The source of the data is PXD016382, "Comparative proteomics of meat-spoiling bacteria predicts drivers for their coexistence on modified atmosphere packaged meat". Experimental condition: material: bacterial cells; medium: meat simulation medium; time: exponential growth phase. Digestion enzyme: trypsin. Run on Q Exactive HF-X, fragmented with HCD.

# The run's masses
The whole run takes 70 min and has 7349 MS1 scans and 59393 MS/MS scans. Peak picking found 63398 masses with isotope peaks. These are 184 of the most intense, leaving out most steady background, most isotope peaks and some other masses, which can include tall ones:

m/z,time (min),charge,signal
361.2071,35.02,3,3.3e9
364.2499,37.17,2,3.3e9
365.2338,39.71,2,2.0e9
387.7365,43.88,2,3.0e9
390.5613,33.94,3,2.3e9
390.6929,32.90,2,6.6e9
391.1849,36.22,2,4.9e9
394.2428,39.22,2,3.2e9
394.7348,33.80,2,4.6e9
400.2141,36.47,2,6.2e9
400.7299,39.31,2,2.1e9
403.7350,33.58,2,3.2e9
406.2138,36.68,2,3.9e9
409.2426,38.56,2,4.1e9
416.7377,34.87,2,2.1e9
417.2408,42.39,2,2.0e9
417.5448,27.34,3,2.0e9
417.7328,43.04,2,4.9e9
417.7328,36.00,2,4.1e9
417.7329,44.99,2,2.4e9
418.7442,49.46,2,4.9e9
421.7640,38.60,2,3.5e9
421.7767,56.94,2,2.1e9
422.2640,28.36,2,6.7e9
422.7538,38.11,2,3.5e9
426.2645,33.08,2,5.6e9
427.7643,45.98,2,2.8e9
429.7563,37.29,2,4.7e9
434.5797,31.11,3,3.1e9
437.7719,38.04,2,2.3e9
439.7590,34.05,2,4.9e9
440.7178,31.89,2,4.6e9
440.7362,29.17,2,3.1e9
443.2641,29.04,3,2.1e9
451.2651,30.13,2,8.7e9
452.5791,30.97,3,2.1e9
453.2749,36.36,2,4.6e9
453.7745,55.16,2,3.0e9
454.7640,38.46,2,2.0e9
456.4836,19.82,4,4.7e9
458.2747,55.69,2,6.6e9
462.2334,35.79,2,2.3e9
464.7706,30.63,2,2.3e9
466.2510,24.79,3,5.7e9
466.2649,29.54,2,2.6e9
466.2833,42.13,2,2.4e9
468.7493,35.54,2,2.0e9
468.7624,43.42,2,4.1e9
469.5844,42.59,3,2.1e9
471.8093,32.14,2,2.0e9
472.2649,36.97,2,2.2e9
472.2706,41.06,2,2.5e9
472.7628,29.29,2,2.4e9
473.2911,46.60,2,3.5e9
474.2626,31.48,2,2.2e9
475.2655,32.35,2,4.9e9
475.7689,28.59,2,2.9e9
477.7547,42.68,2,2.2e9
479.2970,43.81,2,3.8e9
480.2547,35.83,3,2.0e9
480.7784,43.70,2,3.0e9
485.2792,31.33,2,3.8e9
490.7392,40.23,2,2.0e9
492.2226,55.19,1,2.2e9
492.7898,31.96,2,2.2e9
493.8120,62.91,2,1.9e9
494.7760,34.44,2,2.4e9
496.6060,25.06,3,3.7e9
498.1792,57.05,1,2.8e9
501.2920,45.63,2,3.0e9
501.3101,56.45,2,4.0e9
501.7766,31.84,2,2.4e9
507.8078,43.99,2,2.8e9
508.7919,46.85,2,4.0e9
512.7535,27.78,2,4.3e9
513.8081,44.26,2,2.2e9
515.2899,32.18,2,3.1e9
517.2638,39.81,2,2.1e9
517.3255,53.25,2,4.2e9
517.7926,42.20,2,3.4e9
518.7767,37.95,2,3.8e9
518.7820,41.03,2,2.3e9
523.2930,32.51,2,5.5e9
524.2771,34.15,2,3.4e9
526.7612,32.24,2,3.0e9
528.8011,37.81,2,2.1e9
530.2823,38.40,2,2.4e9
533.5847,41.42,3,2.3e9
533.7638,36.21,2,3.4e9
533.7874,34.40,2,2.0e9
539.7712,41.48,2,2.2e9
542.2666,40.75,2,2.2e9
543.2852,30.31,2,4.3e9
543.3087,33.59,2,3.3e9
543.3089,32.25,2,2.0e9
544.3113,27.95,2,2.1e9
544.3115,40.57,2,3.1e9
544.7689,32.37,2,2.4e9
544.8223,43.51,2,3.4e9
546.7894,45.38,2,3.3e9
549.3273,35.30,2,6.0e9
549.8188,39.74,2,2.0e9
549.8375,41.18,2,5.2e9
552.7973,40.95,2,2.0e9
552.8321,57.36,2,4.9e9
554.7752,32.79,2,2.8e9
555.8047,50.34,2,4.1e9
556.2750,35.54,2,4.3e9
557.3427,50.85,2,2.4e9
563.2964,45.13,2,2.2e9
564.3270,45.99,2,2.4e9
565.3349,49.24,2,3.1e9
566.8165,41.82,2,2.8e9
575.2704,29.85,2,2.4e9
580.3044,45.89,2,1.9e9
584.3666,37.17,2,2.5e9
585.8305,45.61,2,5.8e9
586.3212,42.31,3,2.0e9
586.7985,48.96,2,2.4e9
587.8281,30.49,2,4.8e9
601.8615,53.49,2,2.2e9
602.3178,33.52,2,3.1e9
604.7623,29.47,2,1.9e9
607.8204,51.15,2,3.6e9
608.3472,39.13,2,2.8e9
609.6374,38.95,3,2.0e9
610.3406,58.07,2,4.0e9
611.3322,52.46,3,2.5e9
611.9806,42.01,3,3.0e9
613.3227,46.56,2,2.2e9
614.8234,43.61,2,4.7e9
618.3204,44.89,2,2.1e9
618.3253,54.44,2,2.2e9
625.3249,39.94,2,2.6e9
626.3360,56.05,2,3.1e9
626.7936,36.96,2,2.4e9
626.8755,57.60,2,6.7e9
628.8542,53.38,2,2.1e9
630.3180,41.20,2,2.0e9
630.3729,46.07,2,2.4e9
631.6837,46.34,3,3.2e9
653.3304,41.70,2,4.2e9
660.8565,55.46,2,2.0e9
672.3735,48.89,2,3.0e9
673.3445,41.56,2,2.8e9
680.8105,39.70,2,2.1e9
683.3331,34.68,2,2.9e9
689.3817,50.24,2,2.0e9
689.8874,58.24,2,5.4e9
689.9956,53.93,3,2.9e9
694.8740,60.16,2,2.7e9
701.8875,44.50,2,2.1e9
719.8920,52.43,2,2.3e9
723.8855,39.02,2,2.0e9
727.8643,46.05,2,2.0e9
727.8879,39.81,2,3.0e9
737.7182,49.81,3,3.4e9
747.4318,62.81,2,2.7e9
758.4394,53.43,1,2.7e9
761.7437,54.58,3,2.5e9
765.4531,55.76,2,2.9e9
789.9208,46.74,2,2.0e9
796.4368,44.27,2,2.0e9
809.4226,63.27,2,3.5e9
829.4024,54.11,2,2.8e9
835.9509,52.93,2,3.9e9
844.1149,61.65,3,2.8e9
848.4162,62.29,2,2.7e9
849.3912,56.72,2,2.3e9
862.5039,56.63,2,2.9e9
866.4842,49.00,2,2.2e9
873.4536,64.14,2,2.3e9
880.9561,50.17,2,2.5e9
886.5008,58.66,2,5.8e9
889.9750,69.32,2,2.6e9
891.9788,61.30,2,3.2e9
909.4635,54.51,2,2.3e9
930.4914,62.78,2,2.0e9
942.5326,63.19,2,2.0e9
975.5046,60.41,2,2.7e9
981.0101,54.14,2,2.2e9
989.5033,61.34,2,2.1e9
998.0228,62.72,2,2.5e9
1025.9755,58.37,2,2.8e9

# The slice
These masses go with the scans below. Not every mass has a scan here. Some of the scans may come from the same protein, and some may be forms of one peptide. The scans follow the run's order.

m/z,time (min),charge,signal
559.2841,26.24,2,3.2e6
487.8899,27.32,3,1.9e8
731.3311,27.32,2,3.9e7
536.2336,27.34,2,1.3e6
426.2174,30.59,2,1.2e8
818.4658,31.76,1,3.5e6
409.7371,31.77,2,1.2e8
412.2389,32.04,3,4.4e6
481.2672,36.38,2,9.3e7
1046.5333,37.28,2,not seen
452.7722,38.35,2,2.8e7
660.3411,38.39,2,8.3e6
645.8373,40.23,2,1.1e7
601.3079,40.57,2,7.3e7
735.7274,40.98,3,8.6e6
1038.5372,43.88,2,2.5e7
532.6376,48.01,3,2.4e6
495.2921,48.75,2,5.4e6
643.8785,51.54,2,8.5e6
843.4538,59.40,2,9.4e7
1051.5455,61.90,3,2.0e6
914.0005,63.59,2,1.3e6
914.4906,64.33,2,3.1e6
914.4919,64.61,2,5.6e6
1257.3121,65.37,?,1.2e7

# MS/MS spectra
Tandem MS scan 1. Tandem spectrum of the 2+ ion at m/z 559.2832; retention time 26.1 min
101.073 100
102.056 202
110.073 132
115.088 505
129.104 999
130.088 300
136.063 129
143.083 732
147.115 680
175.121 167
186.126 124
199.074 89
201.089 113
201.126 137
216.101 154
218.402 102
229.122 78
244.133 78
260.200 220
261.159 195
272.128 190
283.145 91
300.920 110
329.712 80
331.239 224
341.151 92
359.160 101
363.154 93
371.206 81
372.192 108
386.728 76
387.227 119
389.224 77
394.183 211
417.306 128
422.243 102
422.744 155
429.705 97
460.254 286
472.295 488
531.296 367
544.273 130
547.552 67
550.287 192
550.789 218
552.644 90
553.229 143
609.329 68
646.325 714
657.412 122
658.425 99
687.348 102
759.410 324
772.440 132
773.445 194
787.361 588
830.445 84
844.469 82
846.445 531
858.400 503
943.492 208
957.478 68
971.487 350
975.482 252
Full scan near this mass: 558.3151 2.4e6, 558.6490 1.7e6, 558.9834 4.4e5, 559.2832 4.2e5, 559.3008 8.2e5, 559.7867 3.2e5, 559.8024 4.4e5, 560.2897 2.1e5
Proposed sequence: AAESLDAAQNK (99%)
Fragment matches: 129.104 is y1-H2O | 143.083 is b2 | 646.325 is y6 | 147.115 is y1 | 846.445 is y8 | 115.088 is a2 | 531.296 is y5 | 759.410 is y7 | 130.088 is y1-NH3 | 460.254 is y4 | 975.482 is y9 | 102.056 is Imm-E | 261.159 is y2 | 272.128 is b3 | 201.126 is internal-SL | 201.089 is internal-AE | 372.192 is y3-NH3 | 359.160 is b4 | 101.073 is Imm-Q | 341.151 is b4-H2O | 371.206 is y7-H2O^2+ | 244.133 is a3 | 229.122 is internal-LD | 389.224 is y3 | 957.478 is y9-H2O

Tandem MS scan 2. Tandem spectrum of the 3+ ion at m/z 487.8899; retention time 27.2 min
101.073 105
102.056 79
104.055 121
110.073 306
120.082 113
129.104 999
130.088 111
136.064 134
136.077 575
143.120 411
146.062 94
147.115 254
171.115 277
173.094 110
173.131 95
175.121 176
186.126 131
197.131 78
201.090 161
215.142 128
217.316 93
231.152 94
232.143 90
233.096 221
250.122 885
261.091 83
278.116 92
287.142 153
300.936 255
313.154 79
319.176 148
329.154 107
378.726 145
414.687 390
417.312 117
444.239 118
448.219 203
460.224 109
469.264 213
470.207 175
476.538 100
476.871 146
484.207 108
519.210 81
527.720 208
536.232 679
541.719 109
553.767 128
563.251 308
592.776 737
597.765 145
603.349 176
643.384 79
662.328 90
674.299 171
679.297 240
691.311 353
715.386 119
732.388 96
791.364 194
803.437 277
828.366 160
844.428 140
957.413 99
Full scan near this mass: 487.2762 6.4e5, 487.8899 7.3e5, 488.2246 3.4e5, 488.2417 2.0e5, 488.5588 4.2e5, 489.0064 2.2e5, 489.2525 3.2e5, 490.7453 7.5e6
Proposed sequence: NYLNEHQDESGR (99%)
Fragment matches: 250.122 is a2 | 592.776 is y10^2+ | 536.232 is y9^2+ | 136.077 is Imm-Y | 414.687 is y7^2+ | 691.311 is y6 | 563.251 is y5 | 110.073 is Imm-H | 527.720 is y9-NH3^2+ | 448.219 is y4 | 175.121 is y1 | 470.207 is y8-H2O^2+ | 674.299 is y11^2+ | 828.366 is y7 | 319.176 is y3 | 101.073 is Imm-Q | 957.413 is y8 | 278.116 is b2 | 232.143 is y2 | 261.091 is b2-NH3 | 102.056 is Imm-E

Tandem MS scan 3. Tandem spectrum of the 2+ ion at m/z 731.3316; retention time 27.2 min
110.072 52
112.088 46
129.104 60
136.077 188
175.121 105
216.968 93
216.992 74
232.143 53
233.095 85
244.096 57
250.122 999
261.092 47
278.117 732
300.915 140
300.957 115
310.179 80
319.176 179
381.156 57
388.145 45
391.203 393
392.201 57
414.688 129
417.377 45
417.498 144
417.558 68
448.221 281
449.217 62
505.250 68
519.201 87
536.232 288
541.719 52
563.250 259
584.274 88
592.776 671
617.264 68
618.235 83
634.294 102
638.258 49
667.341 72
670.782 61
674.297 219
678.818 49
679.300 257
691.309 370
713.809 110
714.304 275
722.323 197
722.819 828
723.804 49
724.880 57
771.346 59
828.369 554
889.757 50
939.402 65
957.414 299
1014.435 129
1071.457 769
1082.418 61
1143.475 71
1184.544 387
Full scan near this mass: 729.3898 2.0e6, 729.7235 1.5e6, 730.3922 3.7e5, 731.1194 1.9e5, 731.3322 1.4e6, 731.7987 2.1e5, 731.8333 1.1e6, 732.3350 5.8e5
The same neutral mass as scan 2, in a different charge state and at about the same time. The peaks in common include scan 2's y4, y5, y6, y7, y7^2+, y8, y9^2+ and y10^2+.
Proposed sequence: NYLNEHQDESGR (99%)
Fragment matches: 250.122 is a2 | 722.819 is parent-NH3^2+ | 1071.457 is y9 | 278.117 is b2 | 592.776 is y10^2+ | 828.369 is y7 | 391.203 is b3 | 1184.544 is y10 | 691.309 is y6 | 957.414 is y8 | 536.232 is y9^2+ | 448.221 is y4 | 563.250 is y5 | 722.323 is parent-H2O^2+ | 136.077 is Imm-Y | 319.176 is y3 | 1014.435 is b8 | 414.688 is y7^2+ | 175.121 is y1 | 634.294 is b5 | 1143.475 is b9 | 617.264 is b5-NH3 | 505.250 is b4 | 939.402 is y8-H2O | 771.346 is b6 | 381.156 is internal-NEH | 244.096 is internal-NE | 232.143 is y2 | 110.072 is Imm-H | 261.092 is b2-NH3 | 112.088 is Imm-R-NH3

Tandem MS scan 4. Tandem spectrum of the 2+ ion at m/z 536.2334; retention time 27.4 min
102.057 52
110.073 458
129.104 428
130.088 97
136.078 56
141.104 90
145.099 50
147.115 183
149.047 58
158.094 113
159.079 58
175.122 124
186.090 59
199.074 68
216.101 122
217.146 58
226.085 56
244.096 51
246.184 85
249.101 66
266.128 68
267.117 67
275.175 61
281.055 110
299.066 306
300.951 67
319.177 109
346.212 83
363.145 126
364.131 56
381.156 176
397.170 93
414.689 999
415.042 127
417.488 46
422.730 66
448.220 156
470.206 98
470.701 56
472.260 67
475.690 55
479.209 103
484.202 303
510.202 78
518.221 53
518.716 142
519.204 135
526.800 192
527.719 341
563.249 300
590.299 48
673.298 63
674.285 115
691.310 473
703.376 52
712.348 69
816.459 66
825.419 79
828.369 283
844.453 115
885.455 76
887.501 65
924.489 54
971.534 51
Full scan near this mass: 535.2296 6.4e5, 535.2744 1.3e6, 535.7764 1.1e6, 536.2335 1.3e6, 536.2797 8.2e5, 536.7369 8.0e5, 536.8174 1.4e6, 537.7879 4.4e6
Against scan 2, this peptide measures about 390.20 Da lighter. The two peak together, so the shorter may have broken off the longer in the ion source. Recurring here: scan 2's y1, y3, y4, y5, y6, y7 and y7^2+. Shifted by that mass, divided by the ion's charge: that scan's y11^2+ to 479.209 (y8^2+ here).
Proposed sequence: NEHQDESGR (99%)
Fragment matches: 414.689 is y7^2+ | 691.310 is y6 | 110.073 is Imm-H | 527.719 is parent-NH3^2+ | 563.249 is y5 | 828.369 is y7 | 381.156 is b3 | 448.220 is y4 | 363.145 is b3-H2O | 175.122 is y1 | 216.101 is a2 | 674.285 is y6-NH3 | 158.094 is y1-NH3 | 319.177 is y3 | 479.209 is y8^2+ | 470.206 is y8-H2O^2+ | 510.202 is internal-EHQD | 266.128 is internal-HQ | 673.298 is y6-H2O | 226.085 is b2-H2O | 364.131 is b3-NH3 | 470.701 is y8-NH3^2+ | 102.057 is Imm-E | 244.096 is b2

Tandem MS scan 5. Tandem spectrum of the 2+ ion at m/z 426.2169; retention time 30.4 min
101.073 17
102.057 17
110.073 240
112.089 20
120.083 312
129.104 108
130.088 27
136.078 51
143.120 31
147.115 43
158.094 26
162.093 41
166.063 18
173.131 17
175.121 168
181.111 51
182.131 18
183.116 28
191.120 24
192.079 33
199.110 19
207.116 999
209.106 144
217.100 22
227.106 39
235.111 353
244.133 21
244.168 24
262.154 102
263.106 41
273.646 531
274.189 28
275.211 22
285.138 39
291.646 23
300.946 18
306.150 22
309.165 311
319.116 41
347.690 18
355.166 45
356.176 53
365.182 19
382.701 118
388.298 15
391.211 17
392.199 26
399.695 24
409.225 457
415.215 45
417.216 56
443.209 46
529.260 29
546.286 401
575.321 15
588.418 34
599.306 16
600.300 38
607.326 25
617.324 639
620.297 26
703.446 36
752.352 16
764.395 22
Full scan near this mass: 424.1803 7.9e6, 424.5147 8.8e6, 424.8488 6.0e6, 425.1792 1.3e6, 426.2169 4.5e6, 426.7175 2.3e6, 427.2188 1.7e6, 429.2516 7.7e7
Proposed sequence: SFAHFSR (99%)
Fragment matches: 207.116 is a2 | 617.324 is y5 | 273.646 is y4^2+ | 409.225 is y3 | 546.286 is y4 | 235.111 is b2 | 120.083 is Imm-F | 309.165 is y5^2+ | 110.073 is Imm-H | 175.121 is y1 | 209.106 is internal-AH | 382.701 is y6^2+ | 262.154 is y2 | 417.216 is parent-H2O^2+ | 356.176 is internal-FAH | 181.111 is internal-AH-CO | 443.209 is b4 | 415.215 is a4 | 285.138 is internal-HF | 600.300 is y5-NH3 | 529.260 is y4-NH3 | 158.094 is y1-NH3 | 392.199 is y3-NH3 | 764.395 is y6 | 217.100 is b2-H2O | 306.150 is b3 | 112.089 is Imm-R-NH3 | 391.211 is y3-H2O

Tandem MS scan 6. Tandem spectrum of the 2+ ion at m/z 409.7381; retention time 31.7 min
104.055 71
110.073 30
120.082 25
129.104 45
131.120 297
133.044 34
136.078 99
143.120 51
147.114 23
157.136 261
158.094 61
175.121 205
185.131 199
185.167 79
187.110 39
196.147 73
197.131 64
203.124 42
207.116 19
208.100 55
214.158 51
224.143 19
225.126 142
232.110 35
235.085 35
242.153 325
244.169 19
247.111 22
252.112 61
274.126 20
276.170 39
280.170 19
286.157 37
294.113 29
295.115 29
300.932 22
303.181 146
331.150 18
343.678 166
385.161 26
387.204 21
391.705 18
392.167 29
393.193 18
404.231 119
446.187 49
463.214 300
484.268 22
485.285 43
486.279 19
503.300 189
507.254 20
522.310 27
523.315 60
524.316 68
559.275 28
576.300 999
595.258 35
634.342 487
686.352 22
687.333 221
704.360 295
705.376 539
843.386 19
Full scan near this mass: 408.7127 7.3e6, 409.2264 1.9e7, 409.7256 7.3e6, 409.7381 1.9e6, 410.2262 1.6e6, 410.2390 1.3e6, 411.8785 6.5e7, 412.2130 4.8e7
Proposed sequence: IAMVQTR (99%)
Fragment matches: 705.376 is y6 | 634.342 is y5 | 157.136 is a2 | 175.121 is y1 | 185.131 is b2 | 503.300 is y4 | 404.231 is y3 | 104.055 is Imm-M | 158.094 is y1-NH3 | 485.285 is y4-H2O | 276.170 is y2 | 387.204 is y3-NH3 | 486.279 is y4-NH3

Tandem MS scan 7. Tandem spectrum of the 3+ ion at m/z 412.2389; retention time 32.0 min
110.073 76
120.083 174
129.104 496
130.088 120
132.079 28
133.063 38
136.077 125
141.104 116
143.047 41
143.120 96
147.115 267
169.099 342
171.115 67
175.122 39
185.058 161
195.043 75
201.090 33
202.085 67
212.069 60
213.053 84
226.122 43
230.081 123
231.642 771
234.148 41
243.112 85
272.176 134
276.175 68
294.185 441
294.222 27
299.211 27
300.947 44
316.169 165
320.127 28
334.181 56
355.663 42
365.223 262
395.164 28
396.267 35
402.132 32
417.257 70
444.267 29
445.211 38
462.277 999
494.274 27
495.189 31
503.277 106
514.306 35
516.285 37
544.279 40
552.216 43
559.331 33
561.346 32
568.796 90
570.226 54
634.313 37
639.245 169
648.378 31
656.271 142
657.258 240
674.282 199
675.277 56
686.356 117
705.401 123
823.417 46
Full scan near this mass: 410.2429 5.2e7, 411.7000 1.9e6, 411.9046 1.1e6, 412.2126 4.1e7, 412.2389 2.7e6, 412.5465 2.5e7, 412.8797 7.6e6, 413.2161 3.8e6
Proposed sequence: KVAPYAQELSK at M+1 (60%) or other (40%)
Fragment matches: 129.104 is y1-H2O | 147.115 is y1 | 136.077 is Imm-Y | 130.088 is y1-NH3 | 141.104 is b3-H2O^2+ | 234.148 is y2 | 396.267 is b4 | 559.331 is b5 | 299.211 is b3

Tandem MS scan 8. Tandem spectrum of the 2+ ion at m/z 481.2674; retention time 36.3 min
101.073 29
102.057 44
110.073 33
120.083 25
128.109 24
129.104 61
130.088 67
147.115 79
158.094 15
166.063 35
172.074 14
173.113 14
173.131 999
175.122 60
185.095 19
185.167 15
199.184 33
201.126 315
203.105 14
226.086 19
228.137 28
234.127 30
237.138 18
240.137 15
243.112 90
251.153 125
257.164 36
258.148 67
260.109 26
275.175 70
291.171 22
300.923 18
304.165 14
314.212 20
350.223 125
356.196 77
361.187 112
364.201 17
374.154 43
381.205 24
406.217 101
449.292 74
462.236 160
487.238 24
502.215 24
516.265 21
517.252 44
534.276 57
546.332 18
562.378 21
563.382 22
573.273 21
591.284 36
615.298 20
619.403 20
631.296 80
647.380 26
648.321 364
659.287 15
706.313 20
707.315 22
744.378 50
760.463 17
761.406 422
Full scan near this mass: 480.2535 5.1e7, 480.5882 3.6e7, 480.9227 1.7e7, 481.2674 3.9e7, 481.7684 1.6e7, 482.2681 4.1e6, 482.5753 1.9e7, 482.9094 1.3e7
Proposed sequence: SLINQMQK (99%)
Fragment matches: 173.131 is a2 | 761.406 is y6 | 648.321 is y5 | 201.126 is b2 | 406.217 is y3 | 243.112 is internal-NQ | 631.296 is y5-NH3 | 147.115 is y1 | 356.196 is internal-INQ | 275.175 is y2 | 130.088 is y1-NH3 | 258.148 is y2-NH3 | 129.104 is y1-H2O | 534.276 is y4 | 744.378 is y6-NH3 | 517.252 is y4-NH3 | 374.154 is internal-NQM | 257.164 is y2-H2O | 101.073 is Imm-Q | 228.137 is internal-IN | 260.109 is internal-QM | 381.205 is y6^2+ | 487.238 is internal-INQM | 502.215 is internal-NQMQ | 516.265 is y4-H2O | 314.212 is b3
Probably mixed in: IHVVLGNDETGER/3 at m/z 480.25, with 175.122 is y1 | 251.153 is b2 | 304.165 is y2 | 350.223 is b3 | 361.187 is y3 | 449.292 is b4 | 462.236 is y4 | 562.378 is b5 | 591.284 is y5 | 619.403 is b6 | 706.313 is y6

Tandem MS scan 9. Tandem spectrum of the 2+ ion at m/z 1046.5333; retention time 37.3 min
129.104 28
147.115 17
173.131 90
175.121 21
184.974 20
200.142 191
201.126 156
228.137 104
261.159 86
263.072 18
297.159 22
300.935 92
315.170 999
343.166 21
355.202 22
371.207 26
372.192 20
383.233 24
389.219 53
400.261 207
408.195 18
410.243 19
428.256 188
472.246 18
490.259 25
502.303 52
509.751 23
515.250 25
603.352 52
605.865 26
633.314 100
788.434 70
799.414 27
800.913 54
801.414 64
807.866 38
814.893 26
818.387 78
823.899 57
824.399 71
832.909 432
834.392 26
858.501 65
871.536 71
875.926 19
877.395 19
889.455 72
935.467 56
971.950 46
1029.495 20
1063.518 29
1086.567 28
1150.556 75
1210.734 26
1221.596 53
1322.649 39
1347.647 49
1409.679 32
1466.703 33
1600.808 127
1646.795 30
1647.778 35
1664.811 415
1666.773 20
Proposed sequence: TVNIPTGSTASQM(ox)GQTLQNK (99%)
Fragment matches: 315.170 is b3 | 832.909 is y16^2+ | 1664.811 is y16 | 400.261 is a4 | 200.142 is internal-NI-CO | 428.256 is b4 | 201.126 is b2 | 1600.808 is y16-CH4SO | 228.137 is internal-NI | 173.131 is a2 | 261.159 is y2 | 1150.556 is y10 | 889.455 is y17^2+ | 824.399 is y16-NH3^2+ | 788.434 is y7 | 801.414 is y16-CH4SO^2+ isotope | 823.899 is y16-H2O^2+ | 935.467 is y8 | 800.913 is y16-CH4SO^2+ | 389.219 is y3 | 1221.596 is y11 | 603.352 is y5 | 502.303 is y4 | 1322.649 is y12 | 1647.778 is y16-NH3 | 1466.703 is y14 | 1409.679 is y13 | 1646.795 is y16-H2O | 1063.518 is y9 | 129.104 is y1-H2O | 1086.567 is y10-CH4SO | 371.207 is y3-H2O | 515.250 is internal-PTGSTA | 297.159 is b3-H2O | 343.166 is internal-PTGS | 372.192 is y3-NH3 | 410.243 is b4-H2O | 147.115 is y1

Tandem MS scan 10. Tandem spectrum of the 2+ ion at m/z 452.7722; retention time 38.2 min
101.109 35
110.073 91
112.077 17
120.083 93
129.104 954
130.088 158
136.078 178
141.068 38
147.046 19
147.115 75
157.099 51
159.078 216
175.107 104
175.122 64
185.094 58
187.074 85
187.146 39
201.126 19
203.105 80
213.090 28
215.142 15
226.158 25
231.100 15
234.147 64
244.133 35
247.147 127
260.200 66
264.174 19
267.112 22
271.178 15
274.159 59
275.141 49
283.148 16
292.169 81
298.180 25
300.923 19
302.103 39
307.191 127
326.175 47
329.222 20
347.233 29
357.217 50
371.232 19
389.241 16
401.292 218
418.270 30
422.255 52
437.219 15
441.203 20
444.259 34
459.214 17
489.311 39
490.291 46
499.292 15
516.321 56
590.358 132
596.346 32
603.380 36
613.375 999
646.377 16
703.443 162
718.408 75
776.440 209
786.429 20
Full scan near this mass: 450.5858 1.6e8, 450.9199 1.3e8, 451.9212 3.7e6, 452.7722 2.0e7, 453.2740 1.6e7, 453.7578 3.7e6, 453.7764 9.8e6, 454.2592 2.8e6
Proposed sequence: KYPDLLR (98%)
Fragment matches: 613.375 is y5 | 401.292 is y3 | 776.440 is y6 | 136.078 is Imm-Y | 307.191 is y5^2+ | 292.169 is b2 | 175.122 is y1 | 274.159 is b2-H2O | 516.321 is y4 | 275.141 is b2-NH3 | 326.175 is internal-PDL | 101.109 is a1 | 444.259 is parent-NH3^2+ | 596.346 is y5-NH3 | 264.174 is a2 | 271.178 is y2-NH3 | 499.292 is y4-NH3
Probably mixed in: TTLTAAISK/2 at m/z 453.27, with 147.115 is y1 | 203.105 is b2 | 234.147 is y2 | 347.233 is y3 | 418.270 is y4 | 489.311 is y5 | 590.358 is y6 | 703.443 is y7

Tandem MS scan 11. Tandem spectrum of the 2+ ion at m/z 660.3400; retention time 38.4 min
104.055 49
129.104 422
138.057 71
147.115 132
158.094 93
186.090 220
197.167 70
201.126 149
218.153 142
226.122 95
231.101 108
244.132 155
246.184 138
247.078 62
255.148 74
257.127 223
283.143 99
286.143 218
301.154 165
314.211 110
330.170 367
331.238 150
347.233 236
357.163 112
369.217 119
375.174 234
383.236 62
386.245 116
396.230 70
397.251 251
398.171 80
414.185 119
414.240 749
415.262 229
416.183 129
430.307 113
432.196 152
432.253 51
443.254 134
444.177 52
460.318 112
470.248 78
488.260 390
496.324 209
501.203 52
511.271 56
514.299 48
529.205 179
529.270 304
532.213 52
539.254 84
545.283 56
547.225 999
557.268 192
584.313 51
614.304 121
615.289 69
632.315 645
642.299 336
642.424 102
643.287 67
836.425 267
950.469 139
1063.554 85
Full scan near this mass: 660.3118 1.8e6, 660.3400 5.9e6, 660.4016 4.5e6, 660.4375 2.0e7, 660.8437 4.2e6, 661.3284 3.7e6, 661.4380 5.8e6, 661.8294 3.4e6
Proposed sequence: NAALNPQDTTFK (80%) or other (20%)
Fragment matches: 129.104 is y1-H2O | 836.425 is y7 | 257.127 is b3 | 186.090 is b2 | 950.469 is y8 | 147.115 is y1 | 158.094 is a2 | 1063.554 is y9

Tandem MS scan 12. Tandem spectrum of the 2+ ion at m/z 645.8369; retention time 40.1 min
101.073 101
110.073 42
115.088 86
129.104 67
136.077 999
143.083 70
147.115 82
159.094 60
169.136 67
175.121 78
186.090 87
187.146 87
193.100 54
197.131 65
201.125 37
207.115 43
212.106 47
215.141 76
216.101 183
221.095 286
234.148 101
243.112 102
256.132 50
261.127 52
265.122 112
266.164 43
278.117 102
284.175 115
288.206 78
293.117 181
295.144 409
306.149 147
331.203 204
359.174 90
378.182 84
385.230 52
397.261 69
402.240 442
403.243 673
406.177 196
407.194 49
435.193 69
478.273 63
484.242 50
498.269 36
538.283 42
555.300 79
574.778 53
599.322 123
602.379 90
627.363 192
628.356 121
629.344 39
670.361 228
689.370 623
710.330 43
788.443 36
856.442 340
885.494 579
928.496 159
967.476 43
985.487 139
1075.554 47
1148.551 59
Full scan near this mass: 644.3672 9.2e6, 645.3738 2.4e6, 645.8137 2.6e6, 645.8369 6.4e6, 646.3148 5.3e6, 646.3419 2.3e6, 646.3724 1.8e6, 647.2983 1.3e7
Proposed sequence: SQFPNQVSDIR (90%)
Fragment matches: 216.101 is b2 | 928.496 is y8 | 101.073 is Imm-Q | 175.121 is y1 | 288.206 is y2 | 538.283 is y9^2+

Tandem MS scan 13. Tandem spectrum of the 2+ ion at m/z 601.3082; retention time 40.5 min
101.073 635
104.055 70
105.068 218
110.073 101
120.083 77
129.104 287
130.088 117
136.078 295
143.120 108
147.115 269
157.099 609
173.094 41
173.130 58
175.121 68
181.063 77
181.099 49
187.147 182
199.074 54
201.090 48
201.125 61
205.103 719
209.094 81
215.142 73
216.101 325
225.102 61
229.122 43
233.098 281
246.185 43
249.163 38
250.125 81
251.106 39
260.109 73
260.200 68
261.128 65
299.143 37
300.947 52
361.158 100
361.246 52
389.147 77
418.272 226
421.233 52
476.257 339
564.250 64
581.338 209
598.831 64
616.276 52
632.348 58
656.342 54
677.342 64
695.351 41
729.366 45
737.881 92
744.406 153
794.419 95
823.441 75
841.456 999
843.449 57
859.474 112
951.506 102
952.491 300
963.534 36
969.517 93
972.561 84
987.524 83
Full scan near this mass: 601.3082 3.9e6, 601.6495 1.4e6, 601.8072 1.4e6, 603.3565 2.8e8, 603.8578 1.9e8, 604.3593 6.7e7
Proposed sequence: TMQPYYGTLK (99%)
Fragment matches: 841.456 is y7 | 205.103 is a2 | 101.073 is Imm-Q | 476.257 is y8-H2O^2+ | 952.491 is y8-NH3 | 136.078 is Imm-Y | 129.104 is y1-H2O | 233.098 is b2 | 147.115 is y1 | 418.272 is y4 | 581.338 is y5 | 187.147 is internal-TL-CO | 744.406 is y6 | 130.088 is y1-NH3 | 951.506 is y8-H2O | 361.158 is b3 | 969.517 is y8 | 823.441 is y7-H2O | 215.142 is internal-TL | 260.109 is internal-MQ | 104.055 is Imm-M | 260.200 is y2 | 261.128 is internal-PY | 421.233 is y7^2+ | 361.246 is y3 | 695.351 is internal-PYYGTL

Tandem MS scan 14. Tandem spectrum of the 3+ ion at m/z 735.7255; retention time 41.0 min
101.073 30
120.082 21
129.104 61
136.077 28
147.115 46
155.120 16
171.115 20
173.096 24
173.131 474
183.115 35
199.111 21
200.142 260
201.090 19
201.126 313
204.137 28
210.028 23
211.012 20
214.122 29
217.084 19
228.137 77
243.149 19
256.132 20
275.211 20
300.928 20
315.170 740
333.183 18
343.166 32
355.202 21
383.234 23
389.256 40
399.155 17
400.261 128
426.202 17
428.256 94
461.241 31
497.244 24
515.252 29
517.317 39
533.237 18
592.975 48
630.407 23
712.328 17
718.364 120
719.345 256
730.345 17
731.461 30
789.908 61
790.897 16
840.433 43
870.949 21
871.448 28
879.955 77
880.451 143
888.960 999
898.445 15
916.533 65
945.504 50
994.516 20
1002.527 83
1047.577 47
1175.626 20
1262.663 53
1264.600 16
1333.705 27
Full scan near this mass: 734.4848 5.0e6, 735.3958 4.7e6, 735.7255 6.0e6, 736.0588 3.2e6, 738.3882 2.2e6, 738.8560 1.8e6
Proposed sequence: TVNIPTGSTASQMGQTLQNKK at M+1 (99%)
Fragment matches: 888.960 is y17^2+ | 315.170 is b3 | 173.131 is a2 | 201.126 is b2 | 200.142 is internal-NI-CO | 880.451 is y17-NH3^2+ | 400.261 is a4 | 428.256 is b4 | 1002.527 is y19^2+ | 228.137 is internal-NI | 879.955 is y17-H2O^2+ | 916.533 is y8 | 129.104 is y1-H2O | 789.908 is y15^2+ | 1262.663 is y11 | 945.504 is y18^2+ | 1047.577 is y9 | 147.115 is y1 | 840.433 is y16^2+ | 389.256 is y3 | 517.317 is y4 | 183.115 is b2-H2O | 343.166 is internal-PTGS | 101.073 is Imm-Q | 515.252 is internal-PTGSTA | 214.122 is internal-VN | 1333.705 is y12 | 173.096 is internal-TA | 630.407 is y5 | 199.111 is internal-PT | 171.115 is internal-PT-CO | 275.211 is y2 | 1175.626 is y10 | 256.132 is internal-PTG | 243.149 is internal-NK

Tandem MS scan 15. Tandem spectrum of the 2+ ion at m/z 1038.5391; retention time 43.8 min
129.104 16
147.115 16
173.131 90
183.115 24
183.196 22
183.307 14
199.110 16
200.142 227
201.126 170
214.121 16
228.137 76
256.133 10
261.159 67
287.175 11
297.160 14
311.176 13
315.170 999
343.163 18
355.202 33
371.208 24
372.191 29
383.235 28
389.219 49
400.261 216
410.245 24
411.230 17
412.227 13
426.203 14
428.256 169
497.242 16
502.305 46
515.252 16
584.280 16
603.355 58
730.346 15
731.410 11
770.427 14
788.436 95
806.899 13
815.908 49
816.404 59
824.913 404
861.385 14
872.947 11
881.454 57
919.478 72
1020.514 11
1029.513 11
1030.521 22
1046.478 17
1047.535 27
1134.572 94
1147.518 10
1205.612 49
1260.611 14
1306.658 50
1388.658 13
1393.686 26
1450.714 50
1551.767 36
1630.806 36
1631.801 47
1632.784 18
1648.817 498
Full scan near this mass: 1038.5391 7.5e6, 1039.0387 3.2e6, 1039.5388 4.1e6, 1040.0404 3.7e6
Against scan 9, the neutral mass is about 15.99 Da lighter. Shared peaks include scan 9's b3, b4, y1, y2, y3, y4, y5 and y7. Moved by the same mass: that scan's y8 to 919.478, y9 to 1047.535, y10 to 1134.572, y11 to 1205.612, y12 to 1306.658.
Proposed sequence: TVNIPTGSTASQMGQTLQNK (99%)
Fragment matches: 315.170 is b3 | 1648.817 is y16 | 824.913 is y16^2+ | 200.142 is internal-NI-CO | 400.261 is a4 | 201.126 is b2 | 428.256 is b4 | 788.436 is y7 | 1134.572 is y10 | 173.131 is a2 | 228.137 is internal-NI | 919.478 is y8 | 261.159 is y2 | 816.404 is y16-NH3^2+ | 603.355 is y5 | 881.454 is y17^2+ | 1306.658 is y12 | 1450.714 is y14 | 389.219 is y3 | 1205.612 is y11 | 815.908 is y16-H2O^2+ | 1631.801 is y16-NH3 | 502.305 is y4 | 1630.806 is y16-H2O | 1551.767 is y15 | 372.191 is y3-NH3 | 1047.535 is y9 | 1393.686 is y13 | 183.115 is b2-H2O | 410.245 is b4-H2O | 371.208 is y3-H2O | 1030.521 is y9-NH3 | 343.163 is internal-PTGS | 411.230 is b4-NH3 | 129.104 is y1-H2O | 214.121 is internal-VN | 147.115 is y1 | 199.110 is internal-PT | 515.252 is internal-PTGSTA | 297.160 is b3-H2O | 770.427 is y7-H2O | 872.947 is y17-NH3^2+ | 731.410 is y6 | 287.175 is a3 | 256.133 is internal-PTG

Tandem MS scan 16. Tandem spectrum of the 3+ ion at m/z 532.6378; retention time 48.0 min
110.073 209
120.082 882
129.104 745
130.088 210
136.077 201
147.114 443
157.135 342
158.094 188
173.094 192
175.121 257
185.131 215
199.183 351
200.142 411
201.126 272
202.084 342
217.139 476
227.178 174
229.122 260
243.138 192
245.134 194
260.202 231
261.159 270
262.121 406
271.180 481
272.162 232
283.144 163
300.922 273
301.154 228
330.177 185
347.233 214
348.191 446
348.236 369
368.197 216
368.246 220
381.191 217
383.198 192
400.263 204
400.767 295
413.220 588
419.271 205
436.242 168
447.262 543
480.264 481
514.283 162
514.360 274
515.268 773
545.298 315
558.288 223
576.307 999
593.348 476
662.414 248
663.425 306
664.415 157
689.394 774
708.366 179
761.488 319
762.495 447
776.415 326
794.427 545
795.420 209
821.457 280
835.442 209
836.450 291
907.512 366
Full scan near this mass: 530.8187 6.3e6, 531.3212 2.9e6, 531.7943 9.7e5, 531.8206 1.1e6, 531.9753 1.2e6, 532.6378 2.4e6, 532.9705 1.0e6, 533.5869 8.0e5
Proposed sequence: not identified

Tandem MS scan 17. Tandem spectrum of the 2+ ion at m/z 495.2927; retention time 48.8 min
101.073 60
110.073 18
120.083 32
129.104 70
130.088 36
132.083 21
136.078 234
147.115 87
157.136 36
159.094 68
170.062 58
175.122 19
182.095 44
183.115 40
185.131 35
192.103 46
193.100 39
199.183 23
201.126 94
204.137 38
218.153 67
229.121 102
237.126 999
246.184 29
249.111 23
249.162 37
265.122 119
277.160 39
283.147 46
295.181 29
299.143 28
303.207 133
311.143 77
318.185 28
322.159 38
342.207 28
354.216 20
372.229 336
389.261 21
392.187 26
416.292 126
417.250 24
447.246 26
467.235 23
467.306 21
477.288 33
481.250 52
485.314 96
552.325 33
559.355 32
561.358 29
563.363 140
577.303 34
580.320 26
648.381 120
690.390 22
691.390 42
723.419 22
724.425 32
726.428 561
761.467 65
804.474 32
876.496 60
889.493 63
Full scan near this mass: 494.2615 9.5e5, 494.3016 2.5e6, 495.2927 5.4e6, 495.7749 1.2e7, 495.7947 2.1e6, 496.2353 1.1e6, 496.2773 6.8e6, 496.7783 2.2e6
Proposed sequence: LDIYLPAGK (99%)
Fragment matches: 372.229 is y4 | 136.078 is Imm-Y | 648.381 is y6 | 229.121 is b2 | 485.314 is y5 | 201.126 is a2 | 147.115 is y1 | 129.104 is y1-H2O | 761.467 is y7 | 876.496 is y8 | 204.137 is y2 | 130.088 is y1-NH3 | 342.207 is b3 | 392.187 is internal-DIY | 354.216 is y4-H2O
Probably mixed in: TYYFIGVK/2 at m/z 495.77, with 246.184 is y2 | 265.122 is b2 | 303.207 is y3 | 416.292 is y4 | 563.363 is y5 | 726.428 is y6 | 889.493 is y7

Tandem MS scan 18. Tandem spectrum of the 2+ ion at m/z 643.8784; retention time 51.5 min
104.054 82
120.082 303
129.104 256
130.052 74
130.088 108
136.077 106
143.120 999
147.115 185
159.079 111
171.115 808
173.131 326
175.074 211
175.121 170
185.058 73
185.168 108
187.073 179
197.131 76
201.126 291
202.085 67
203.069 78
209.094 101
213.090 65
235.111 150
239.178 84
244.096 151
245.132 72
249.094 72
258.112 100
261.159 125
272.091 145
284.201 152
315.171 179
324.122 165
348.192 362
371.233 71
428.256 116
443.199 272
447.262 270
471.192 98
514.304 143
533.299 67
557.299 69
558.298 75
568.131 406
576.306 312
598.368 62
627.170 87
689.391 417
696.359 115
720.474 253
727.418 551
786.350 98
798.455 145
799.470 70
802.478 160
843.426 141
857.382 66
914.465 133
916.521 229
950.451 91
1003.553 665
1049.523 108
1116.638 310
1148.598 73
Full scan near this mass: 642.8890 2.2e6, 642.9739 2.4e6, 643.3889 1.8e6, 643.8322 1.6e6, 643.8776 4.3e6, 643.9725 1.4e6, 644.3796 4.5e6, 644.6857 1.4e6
Proposed sequence: AVISNLLEVSNK (99%)
Fragment matches: 143.120 is a2 | 171.115 is b2 | 1003.553 is y9 | 689.391 is y6 | 348.192 is y3 | 173.131 is internal-IS-CO | 576.306 is y5 | 1116.638 is y10 | 201.126 is internal-IS | 447.262 is y4 | 129.104 is y1-H2O | 916.521 is y8 | 147.115 is y1 | 315.171 is internal-ISN | 802.478 is y7 | 284.201 is b3 | 261.159 is y2 | 428.256 is internal-ISNL | 130.088 is y1-NH3 | 558.298 is y5-H2O | 371.233 is b4 | 202.085 is internal-SN | 598.368 is b6

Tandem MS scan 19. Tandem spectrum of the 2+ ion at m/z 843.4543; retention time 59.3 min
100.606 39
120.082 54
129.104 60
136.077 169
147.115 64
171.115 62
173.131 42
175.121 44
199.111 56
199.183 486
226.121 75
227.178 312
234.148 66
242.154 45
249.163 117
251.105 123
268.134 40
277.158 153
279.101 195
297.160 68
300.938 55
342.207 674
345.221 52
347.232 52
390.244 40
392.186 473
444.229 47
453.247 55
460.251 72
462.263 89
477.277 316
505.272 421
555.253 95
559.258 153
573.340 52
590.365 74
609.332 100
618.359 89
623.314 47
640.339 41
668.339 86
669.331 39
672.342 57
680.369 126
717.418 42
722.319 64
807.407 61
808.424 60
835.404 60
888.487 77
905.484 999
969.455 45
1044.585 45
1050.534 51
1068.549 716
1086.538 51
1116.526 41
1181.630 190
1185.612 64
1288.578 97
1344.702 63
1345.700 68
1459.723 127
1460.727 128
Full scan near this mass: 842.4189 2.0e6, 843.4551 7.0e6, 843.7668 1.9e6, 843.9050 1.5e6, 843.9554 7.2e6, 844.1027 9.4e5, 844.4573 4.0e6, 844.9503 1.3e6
Proposed sequence: LLDYIYPQAFDLSK (99%)
Fragment matches: 905.484 is y8 | 1068.549 is y9 | 342.207 is b3 | 199.183 is a2 | 392.186 is internal-LDY | 505.272 is b4 | 477.277 is a4 | 227.178 is b2 | 279.101 is internal-DY | 1181.630 is y10 | 136.077 is Imm-Y | 277.158 is internal-YI | 559.258 is internal-PQAFD | 1460.727 is y12 isotope | 1459.723 is y12 | 680.369 is y6 | 251.105 is internal-DY-CO | 249.163 is internal-YI-CO | 609.332 is y5 | 555.253 is internal-DYIY | 618.359 is b5 | 462.263 is y4 | 226.121 is internal-PQ | 590.365 is a5 | 297.160 is internal-PQA | 1345.700 is y11 isotope | 234.148 is y2 | 147.115 is y1 | 1344.702 is y11 | 808.424 is y7 | 129.104 is y1-H2O | 672.342 is internal-PQAFDL | 453.247 is y8^2+ | 120.082 is Imm-F | 347.232 is y3 | 1050.534 is y9-H2O | 444.229 is internal-PQAF

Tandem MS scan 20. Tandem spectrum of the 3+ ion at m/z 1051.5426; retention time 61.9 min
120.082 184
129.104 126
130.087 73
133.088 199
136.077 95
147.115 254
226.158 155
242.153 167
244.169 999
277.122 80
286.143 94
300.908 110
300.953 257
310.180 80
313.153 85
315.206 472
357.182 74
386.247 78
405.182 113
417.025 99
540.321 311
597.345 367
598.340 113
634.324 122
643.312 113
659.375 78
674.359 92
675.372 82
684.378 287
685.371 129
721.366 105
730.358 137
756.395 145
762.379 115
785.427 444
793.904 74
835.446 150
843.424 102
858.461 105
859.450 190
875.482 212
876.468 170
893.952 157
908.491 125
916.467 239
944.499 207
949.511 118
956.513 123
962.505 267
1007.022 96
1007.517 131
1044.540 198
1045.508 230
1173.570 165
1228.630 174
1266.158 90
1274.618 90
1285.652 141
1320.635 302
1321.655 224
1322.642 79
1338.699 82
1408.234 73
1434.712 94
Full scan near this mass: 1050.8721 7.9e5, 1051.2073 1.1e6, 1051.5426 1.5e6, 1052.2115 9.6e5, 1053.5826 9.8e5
Proposed sequence: LQAGTYQLSPSQTTQLIFEQMTSGPGAAPK at M+2 (90%) or LQAGTYQLSPSQTTQ(deam)LIFEQMTSGPGAAPK at M+1 (5%)
Either deamidation, or the instrument picked a heavier isotope.
Fragment matches for the first candidate: 244.169 is y2 | 315.206 is y3 | 785.427 is y9 | 597.345 is y7 | 540.321 is y6 | 1320.635 is y13 | 684.378 is y8 | 962.505 is b9 | 147.115 is y1 | 916.467 is y10 | 875.482 is b8 | 944.499 is b9-H2O | 1044.540 is y11 | 120.082 is Imm-F | 242.153 is b2 | 1173.570 is y12 | 226.158 is y2-H2O | 129.104 is y1-H2O | 634.324 is b6 | 762.379 is b7 | 643.312 is internal-PSQTTQ | 405.182 is internal-FEQ | 136.077 is Imm-Y | 313.153 is internal-PSQ | 277.122 is internal-FE | 386.247 is y4 | 130.087 is y1-NH3

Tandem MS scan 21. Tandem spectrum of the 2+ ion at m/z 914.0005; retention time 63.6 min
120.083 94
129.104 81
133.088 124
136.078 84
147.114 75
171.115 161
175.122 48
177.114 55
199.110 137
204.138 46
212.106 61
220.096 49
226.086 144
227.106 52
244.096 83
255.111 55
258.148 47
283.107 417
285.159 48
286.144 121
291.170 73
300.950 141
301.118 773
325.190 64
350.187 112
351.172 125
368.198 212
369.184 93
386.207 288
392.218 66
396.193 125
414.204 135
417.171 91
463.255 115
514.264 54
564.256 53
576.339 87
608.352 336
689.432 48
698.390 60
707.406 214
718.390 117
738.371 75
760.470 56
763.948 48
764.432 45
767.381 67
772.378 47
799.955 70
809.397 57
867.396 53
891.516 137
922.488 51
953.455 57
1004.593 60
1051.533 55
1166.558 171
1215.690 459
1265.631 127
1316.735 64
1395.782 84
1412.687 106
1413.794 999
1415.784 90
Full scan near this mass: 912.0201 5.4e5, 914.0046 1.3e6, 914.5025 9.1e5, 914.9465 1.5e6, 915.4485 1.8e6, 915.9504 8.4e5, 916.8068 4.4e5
Proposed sequence: ENGLPTPNIMALLATSGK (99%)
Fragment matches: 1413.794 is y14 | 301.118 is b3 | 1215.690 is y12 | 283.107 is b3-H2O | 608.352 is y12^2+ | 386.207 is a4 | 707.406 is y14^2+ | 171.115 is internal-GL | 226.086 is b2-H2O | 891.516 is y9 | 199.110 is internal-PT | 414.204 is b4 | 396.193 is b4-H2O | 463.255 is y5 | 576.339 is y6 | 1395.782 is y14-H2O | 244.096 is b2 | 129.104 is y1-H2O | 147.114 is y1 | 291.170 is y3 | 392.218 is y4 | 1316.735 is y13 | 325.190 is internal-PNI | 212.106 is internal-PN | 1004.593 is y10 | 698.390 is y14-H2O^2+ | 760.470 is y8 | 689.432 is y7 | 285.159 is internal-NGL | 763.948 is y15^2+ | 204.138 is y2

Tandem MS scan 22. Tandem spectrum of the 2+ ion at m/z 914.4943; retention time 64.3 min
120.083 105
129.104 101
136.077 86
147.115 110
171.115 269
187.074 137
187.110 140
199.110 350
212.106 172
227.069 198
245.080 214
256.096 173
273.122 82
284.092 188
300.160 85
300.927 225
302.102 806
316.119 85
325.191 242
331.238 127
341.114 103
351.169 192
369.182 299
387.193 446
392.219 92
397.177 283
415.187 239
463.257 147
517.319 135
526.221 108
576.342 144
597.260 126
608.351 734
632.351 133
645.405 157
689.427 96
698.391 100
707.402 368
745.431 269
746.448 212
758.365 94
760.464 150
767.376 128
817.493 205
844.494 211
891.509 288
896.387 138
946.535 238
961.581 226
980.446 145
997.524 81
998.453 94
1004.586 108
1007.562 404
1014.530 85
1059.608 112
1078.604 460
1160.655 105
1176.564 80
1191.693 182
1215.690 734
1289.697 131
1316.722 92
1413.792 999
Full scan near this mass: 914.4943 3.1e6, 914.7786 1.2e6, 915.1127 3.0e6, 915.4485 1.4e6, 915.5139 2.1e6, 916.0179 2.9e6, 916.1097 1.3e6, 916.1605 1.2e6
Compared with scan 21, this peptide measures about 0.99 Da heavier. Recurring here: that scan's y7, y8, y9, y10, y12, y12^2+, y14 and y14^2+. Moved by the same mass: scan 21's b2 to 245.080, b3 to 302.102, b4 to 415.187.
Proposed sequence: EN(deam)GLPTPNIMALLATSGK (95%)
Fragment matches: 1413.792 is y14 | 302.102 is b3 | 608.351 is y12^2+ | 1215.690 is y12 | 387.193 is a4 | 707.402 is y14^2+ | 199.110 is internal-PT | 891.509 is y9 | 397.177 is b4-H2O | 171.115 is internal-GL | 325.191 is internal-PNI | 415.187 is b4 | 245.080 is b2 | 227.069 is b2-H2O | 284.092 is b3-H2O | 212.106 is internal-PN | 760.464 is y8 | 463.257 is y5 | 576.342 is y6 | 187.110 is y2-NH3 | 147.115 is y1 | 1004.586 is y10 | 129.104 is y1-H2O | 698.391 is y14-H2O^2+ | 689.427 is y7 | 392.219 is y4

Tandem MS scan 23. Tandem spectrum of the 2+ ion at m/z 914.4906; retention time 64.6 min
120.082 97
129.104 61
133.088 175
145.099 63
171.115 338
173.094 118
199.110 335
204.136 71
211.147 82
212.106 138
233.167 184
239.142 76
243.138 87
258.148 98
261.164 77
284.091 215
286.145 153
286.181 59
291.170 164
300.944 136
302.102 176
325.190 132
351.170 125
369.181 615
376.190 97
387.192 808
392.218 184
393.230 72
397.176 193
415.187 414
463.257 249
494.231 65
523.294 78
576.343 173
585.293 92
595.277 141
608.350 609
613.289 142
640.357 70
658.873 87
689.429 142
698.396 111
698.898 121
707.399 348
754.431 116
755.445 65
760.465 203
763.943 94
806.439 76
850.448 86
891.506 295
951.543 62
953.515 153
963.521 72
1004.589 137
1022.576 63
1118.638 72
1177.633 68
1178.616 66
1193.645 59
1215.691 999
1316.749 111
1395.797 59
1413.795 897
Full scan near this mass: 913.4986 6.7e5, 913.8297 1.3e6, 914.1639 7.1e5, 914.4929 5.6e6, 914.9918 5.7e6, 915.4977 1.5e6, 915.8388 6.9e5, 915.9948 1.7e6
The same precursor as scan 22 and at about the same time. The peaks in common include that scan's y7, y8, y9, y10, y12, y12^2+, y14 and y14^2+.
Proposed sequence: EN(deam)GLPTPNIMALLATSGK (98%)
Fragment matches: 1215.691 is y12 | 1413.795 is y14 | 387.192 is a4 | 608.350 is y12^2+ | 415.187 is b4 | 707.399 is y14^2+ | 171.115 is internal-GL | 199.110 is internal-PT | 891.506 is y9 | 463.257 is y5 | 284.091 is b3-H2O | 760.465 is y8 | 397.176 is b4-H2O | 392.218 is y4 | 302.102 is b3 | 576.343 is y6 | 291.170 is y3 | 286.145 is internal-N(deam)GL | 613.289 is b6 | 689.429 is y7 | 595.277 is b6-H2O | 212.106 is internal-PN | 1004.589 is y10 | 325.190 is internal-PNI | 698.898 is y14-H2O^2+ isotope | 173.094 is internal-AT | 698.396 is y14-H2O^2+ | 1316.749 is y13 | 763.943 is y15^2+ | 585.293 is a6 | 658.873 is y13^2+ | 211.147 is internal-LP | 523.294 is internal-PTPNI | 1118.638 is y11 | 204.136 is y2 | 640.357 is internal-PNIMAL | 494.231 is b5-H2O | 145.099 is internal-AT-CO | 129.104 is y1-H2O | 1395.797 is y14-H2O | 286.181 is internal-LAT

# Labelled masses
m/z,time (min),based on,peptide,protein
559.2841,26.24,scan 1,AAESLDAAQNK,Endolytic transglycosylase MltG (A0A9Q3SYC5)
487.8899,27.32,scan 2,NYLNEHQDESGR,rnc
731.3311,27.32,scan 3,NYLNEHQDESGR,rnc
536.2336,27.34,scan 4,NEHQDESGR,rnc
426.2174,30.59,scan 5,SFAHFSR,rnc
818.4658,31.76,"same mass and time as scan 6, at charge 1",IAMVQTR,rnc
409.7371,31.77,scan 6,IAMVQTR,rnc
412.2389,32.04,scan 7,KVAPYAQELSK at M+1 (uncertain),"Endolytic transglycosylase MltG (A0A9Q3SYC5), if the peptide is right"
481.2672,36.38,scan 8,SLINQMQK,Endolytic transglycosylase MltG (A0A9Q3SYC5)
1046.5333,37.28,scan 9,TVNIPTGSTASQM(ox)GQTLQNK,Endolytic transglycosylase MltG (A0A9Q3SYC5)
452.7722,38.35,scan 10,KYPDLLR,Endolytic transglycosylase MltG (A0A9Q3SYC5)
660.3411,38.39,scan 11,NAALNPQDTTFK (uncertain),"Endolytic transglycosylase MltG (A0A9Q3SYC5), if the peptide is right"
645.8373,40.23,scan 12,SQFPNQVSDIR,Alpha/beta hydrolase (A0A9Q3SZ14)
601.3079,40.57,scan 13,TMQPYYGTLK,Endolytic transglycosylase MltG (A0A9Q3SYC5)
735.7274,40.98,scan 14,TVNIPTGSTASQMGQTLQNKK at M+1,Endolytic transglycosylase MltG (A0A9Q3SYC5)
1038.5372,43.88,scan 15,TVNIPTGSTASQMGQTLQNK,Endolytic transglycosylase MltG (A0A9Q3SYC5)
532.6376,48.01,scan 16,unknown,-
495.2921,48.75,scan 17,LDIYLPAGK,Alpha/beta hydrolase (A0A9Q3SZ14)
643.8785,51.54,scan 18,AVISNLLEVSNK,a variant or close relative of Endolytic transglycosylase MltG (A0A9Q3SYC5)
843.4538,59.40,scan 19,LLDYIYPQAFDLSK,Endolytic transglycosylase MltG (A0A9Q3SYC5)
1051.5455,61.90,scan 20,LQAGTYQLSPSQTTQLIFEQMTSGPGAAPK at M+2,Endolytic transglycosylase MltG (A0A9Q3SYC5)
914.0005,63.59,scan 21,ENGLPTPNIMALLATSGK,Endolytic transglycosylase MltG (A0A9Q3SYC5)
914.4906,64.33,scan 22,EN(deam)GLPTPNIMALLATSGK,Endolytic transglycosylase MltG (A0A9Q3SYC5)
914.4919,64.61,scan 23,EN(deam)GLPTPNIMALLATSGK,Endolytic transglycosylase MltG (A0A9Q3SYC5)
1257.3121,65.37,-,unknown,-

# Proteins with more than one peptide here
- Scans 1, 8, 9, 10, 13, 14, 15, 18, 19, 20, 21, 22 and 23: 10 peptides of Endolytic transglycosylase MltG (C122C_0841, A0A9Q3SYC5) or of its close relatives. Scans 7 and 11 may belong here too.
- Scans 2, 3, 4, 5 and 6: 4 peptides of Ribonuclease 3 (rnc, A0A9Q3SZE2). These scans cover residues 32-43 and 81-94 of its 233 residues.
- Scans 12 and 17: 2 peptides of Alpha/beta hydrolase (KIJ12_06045, A0A9Q3SZ14). These scans cover residues 36-44 and 94-104 of its 296 residues.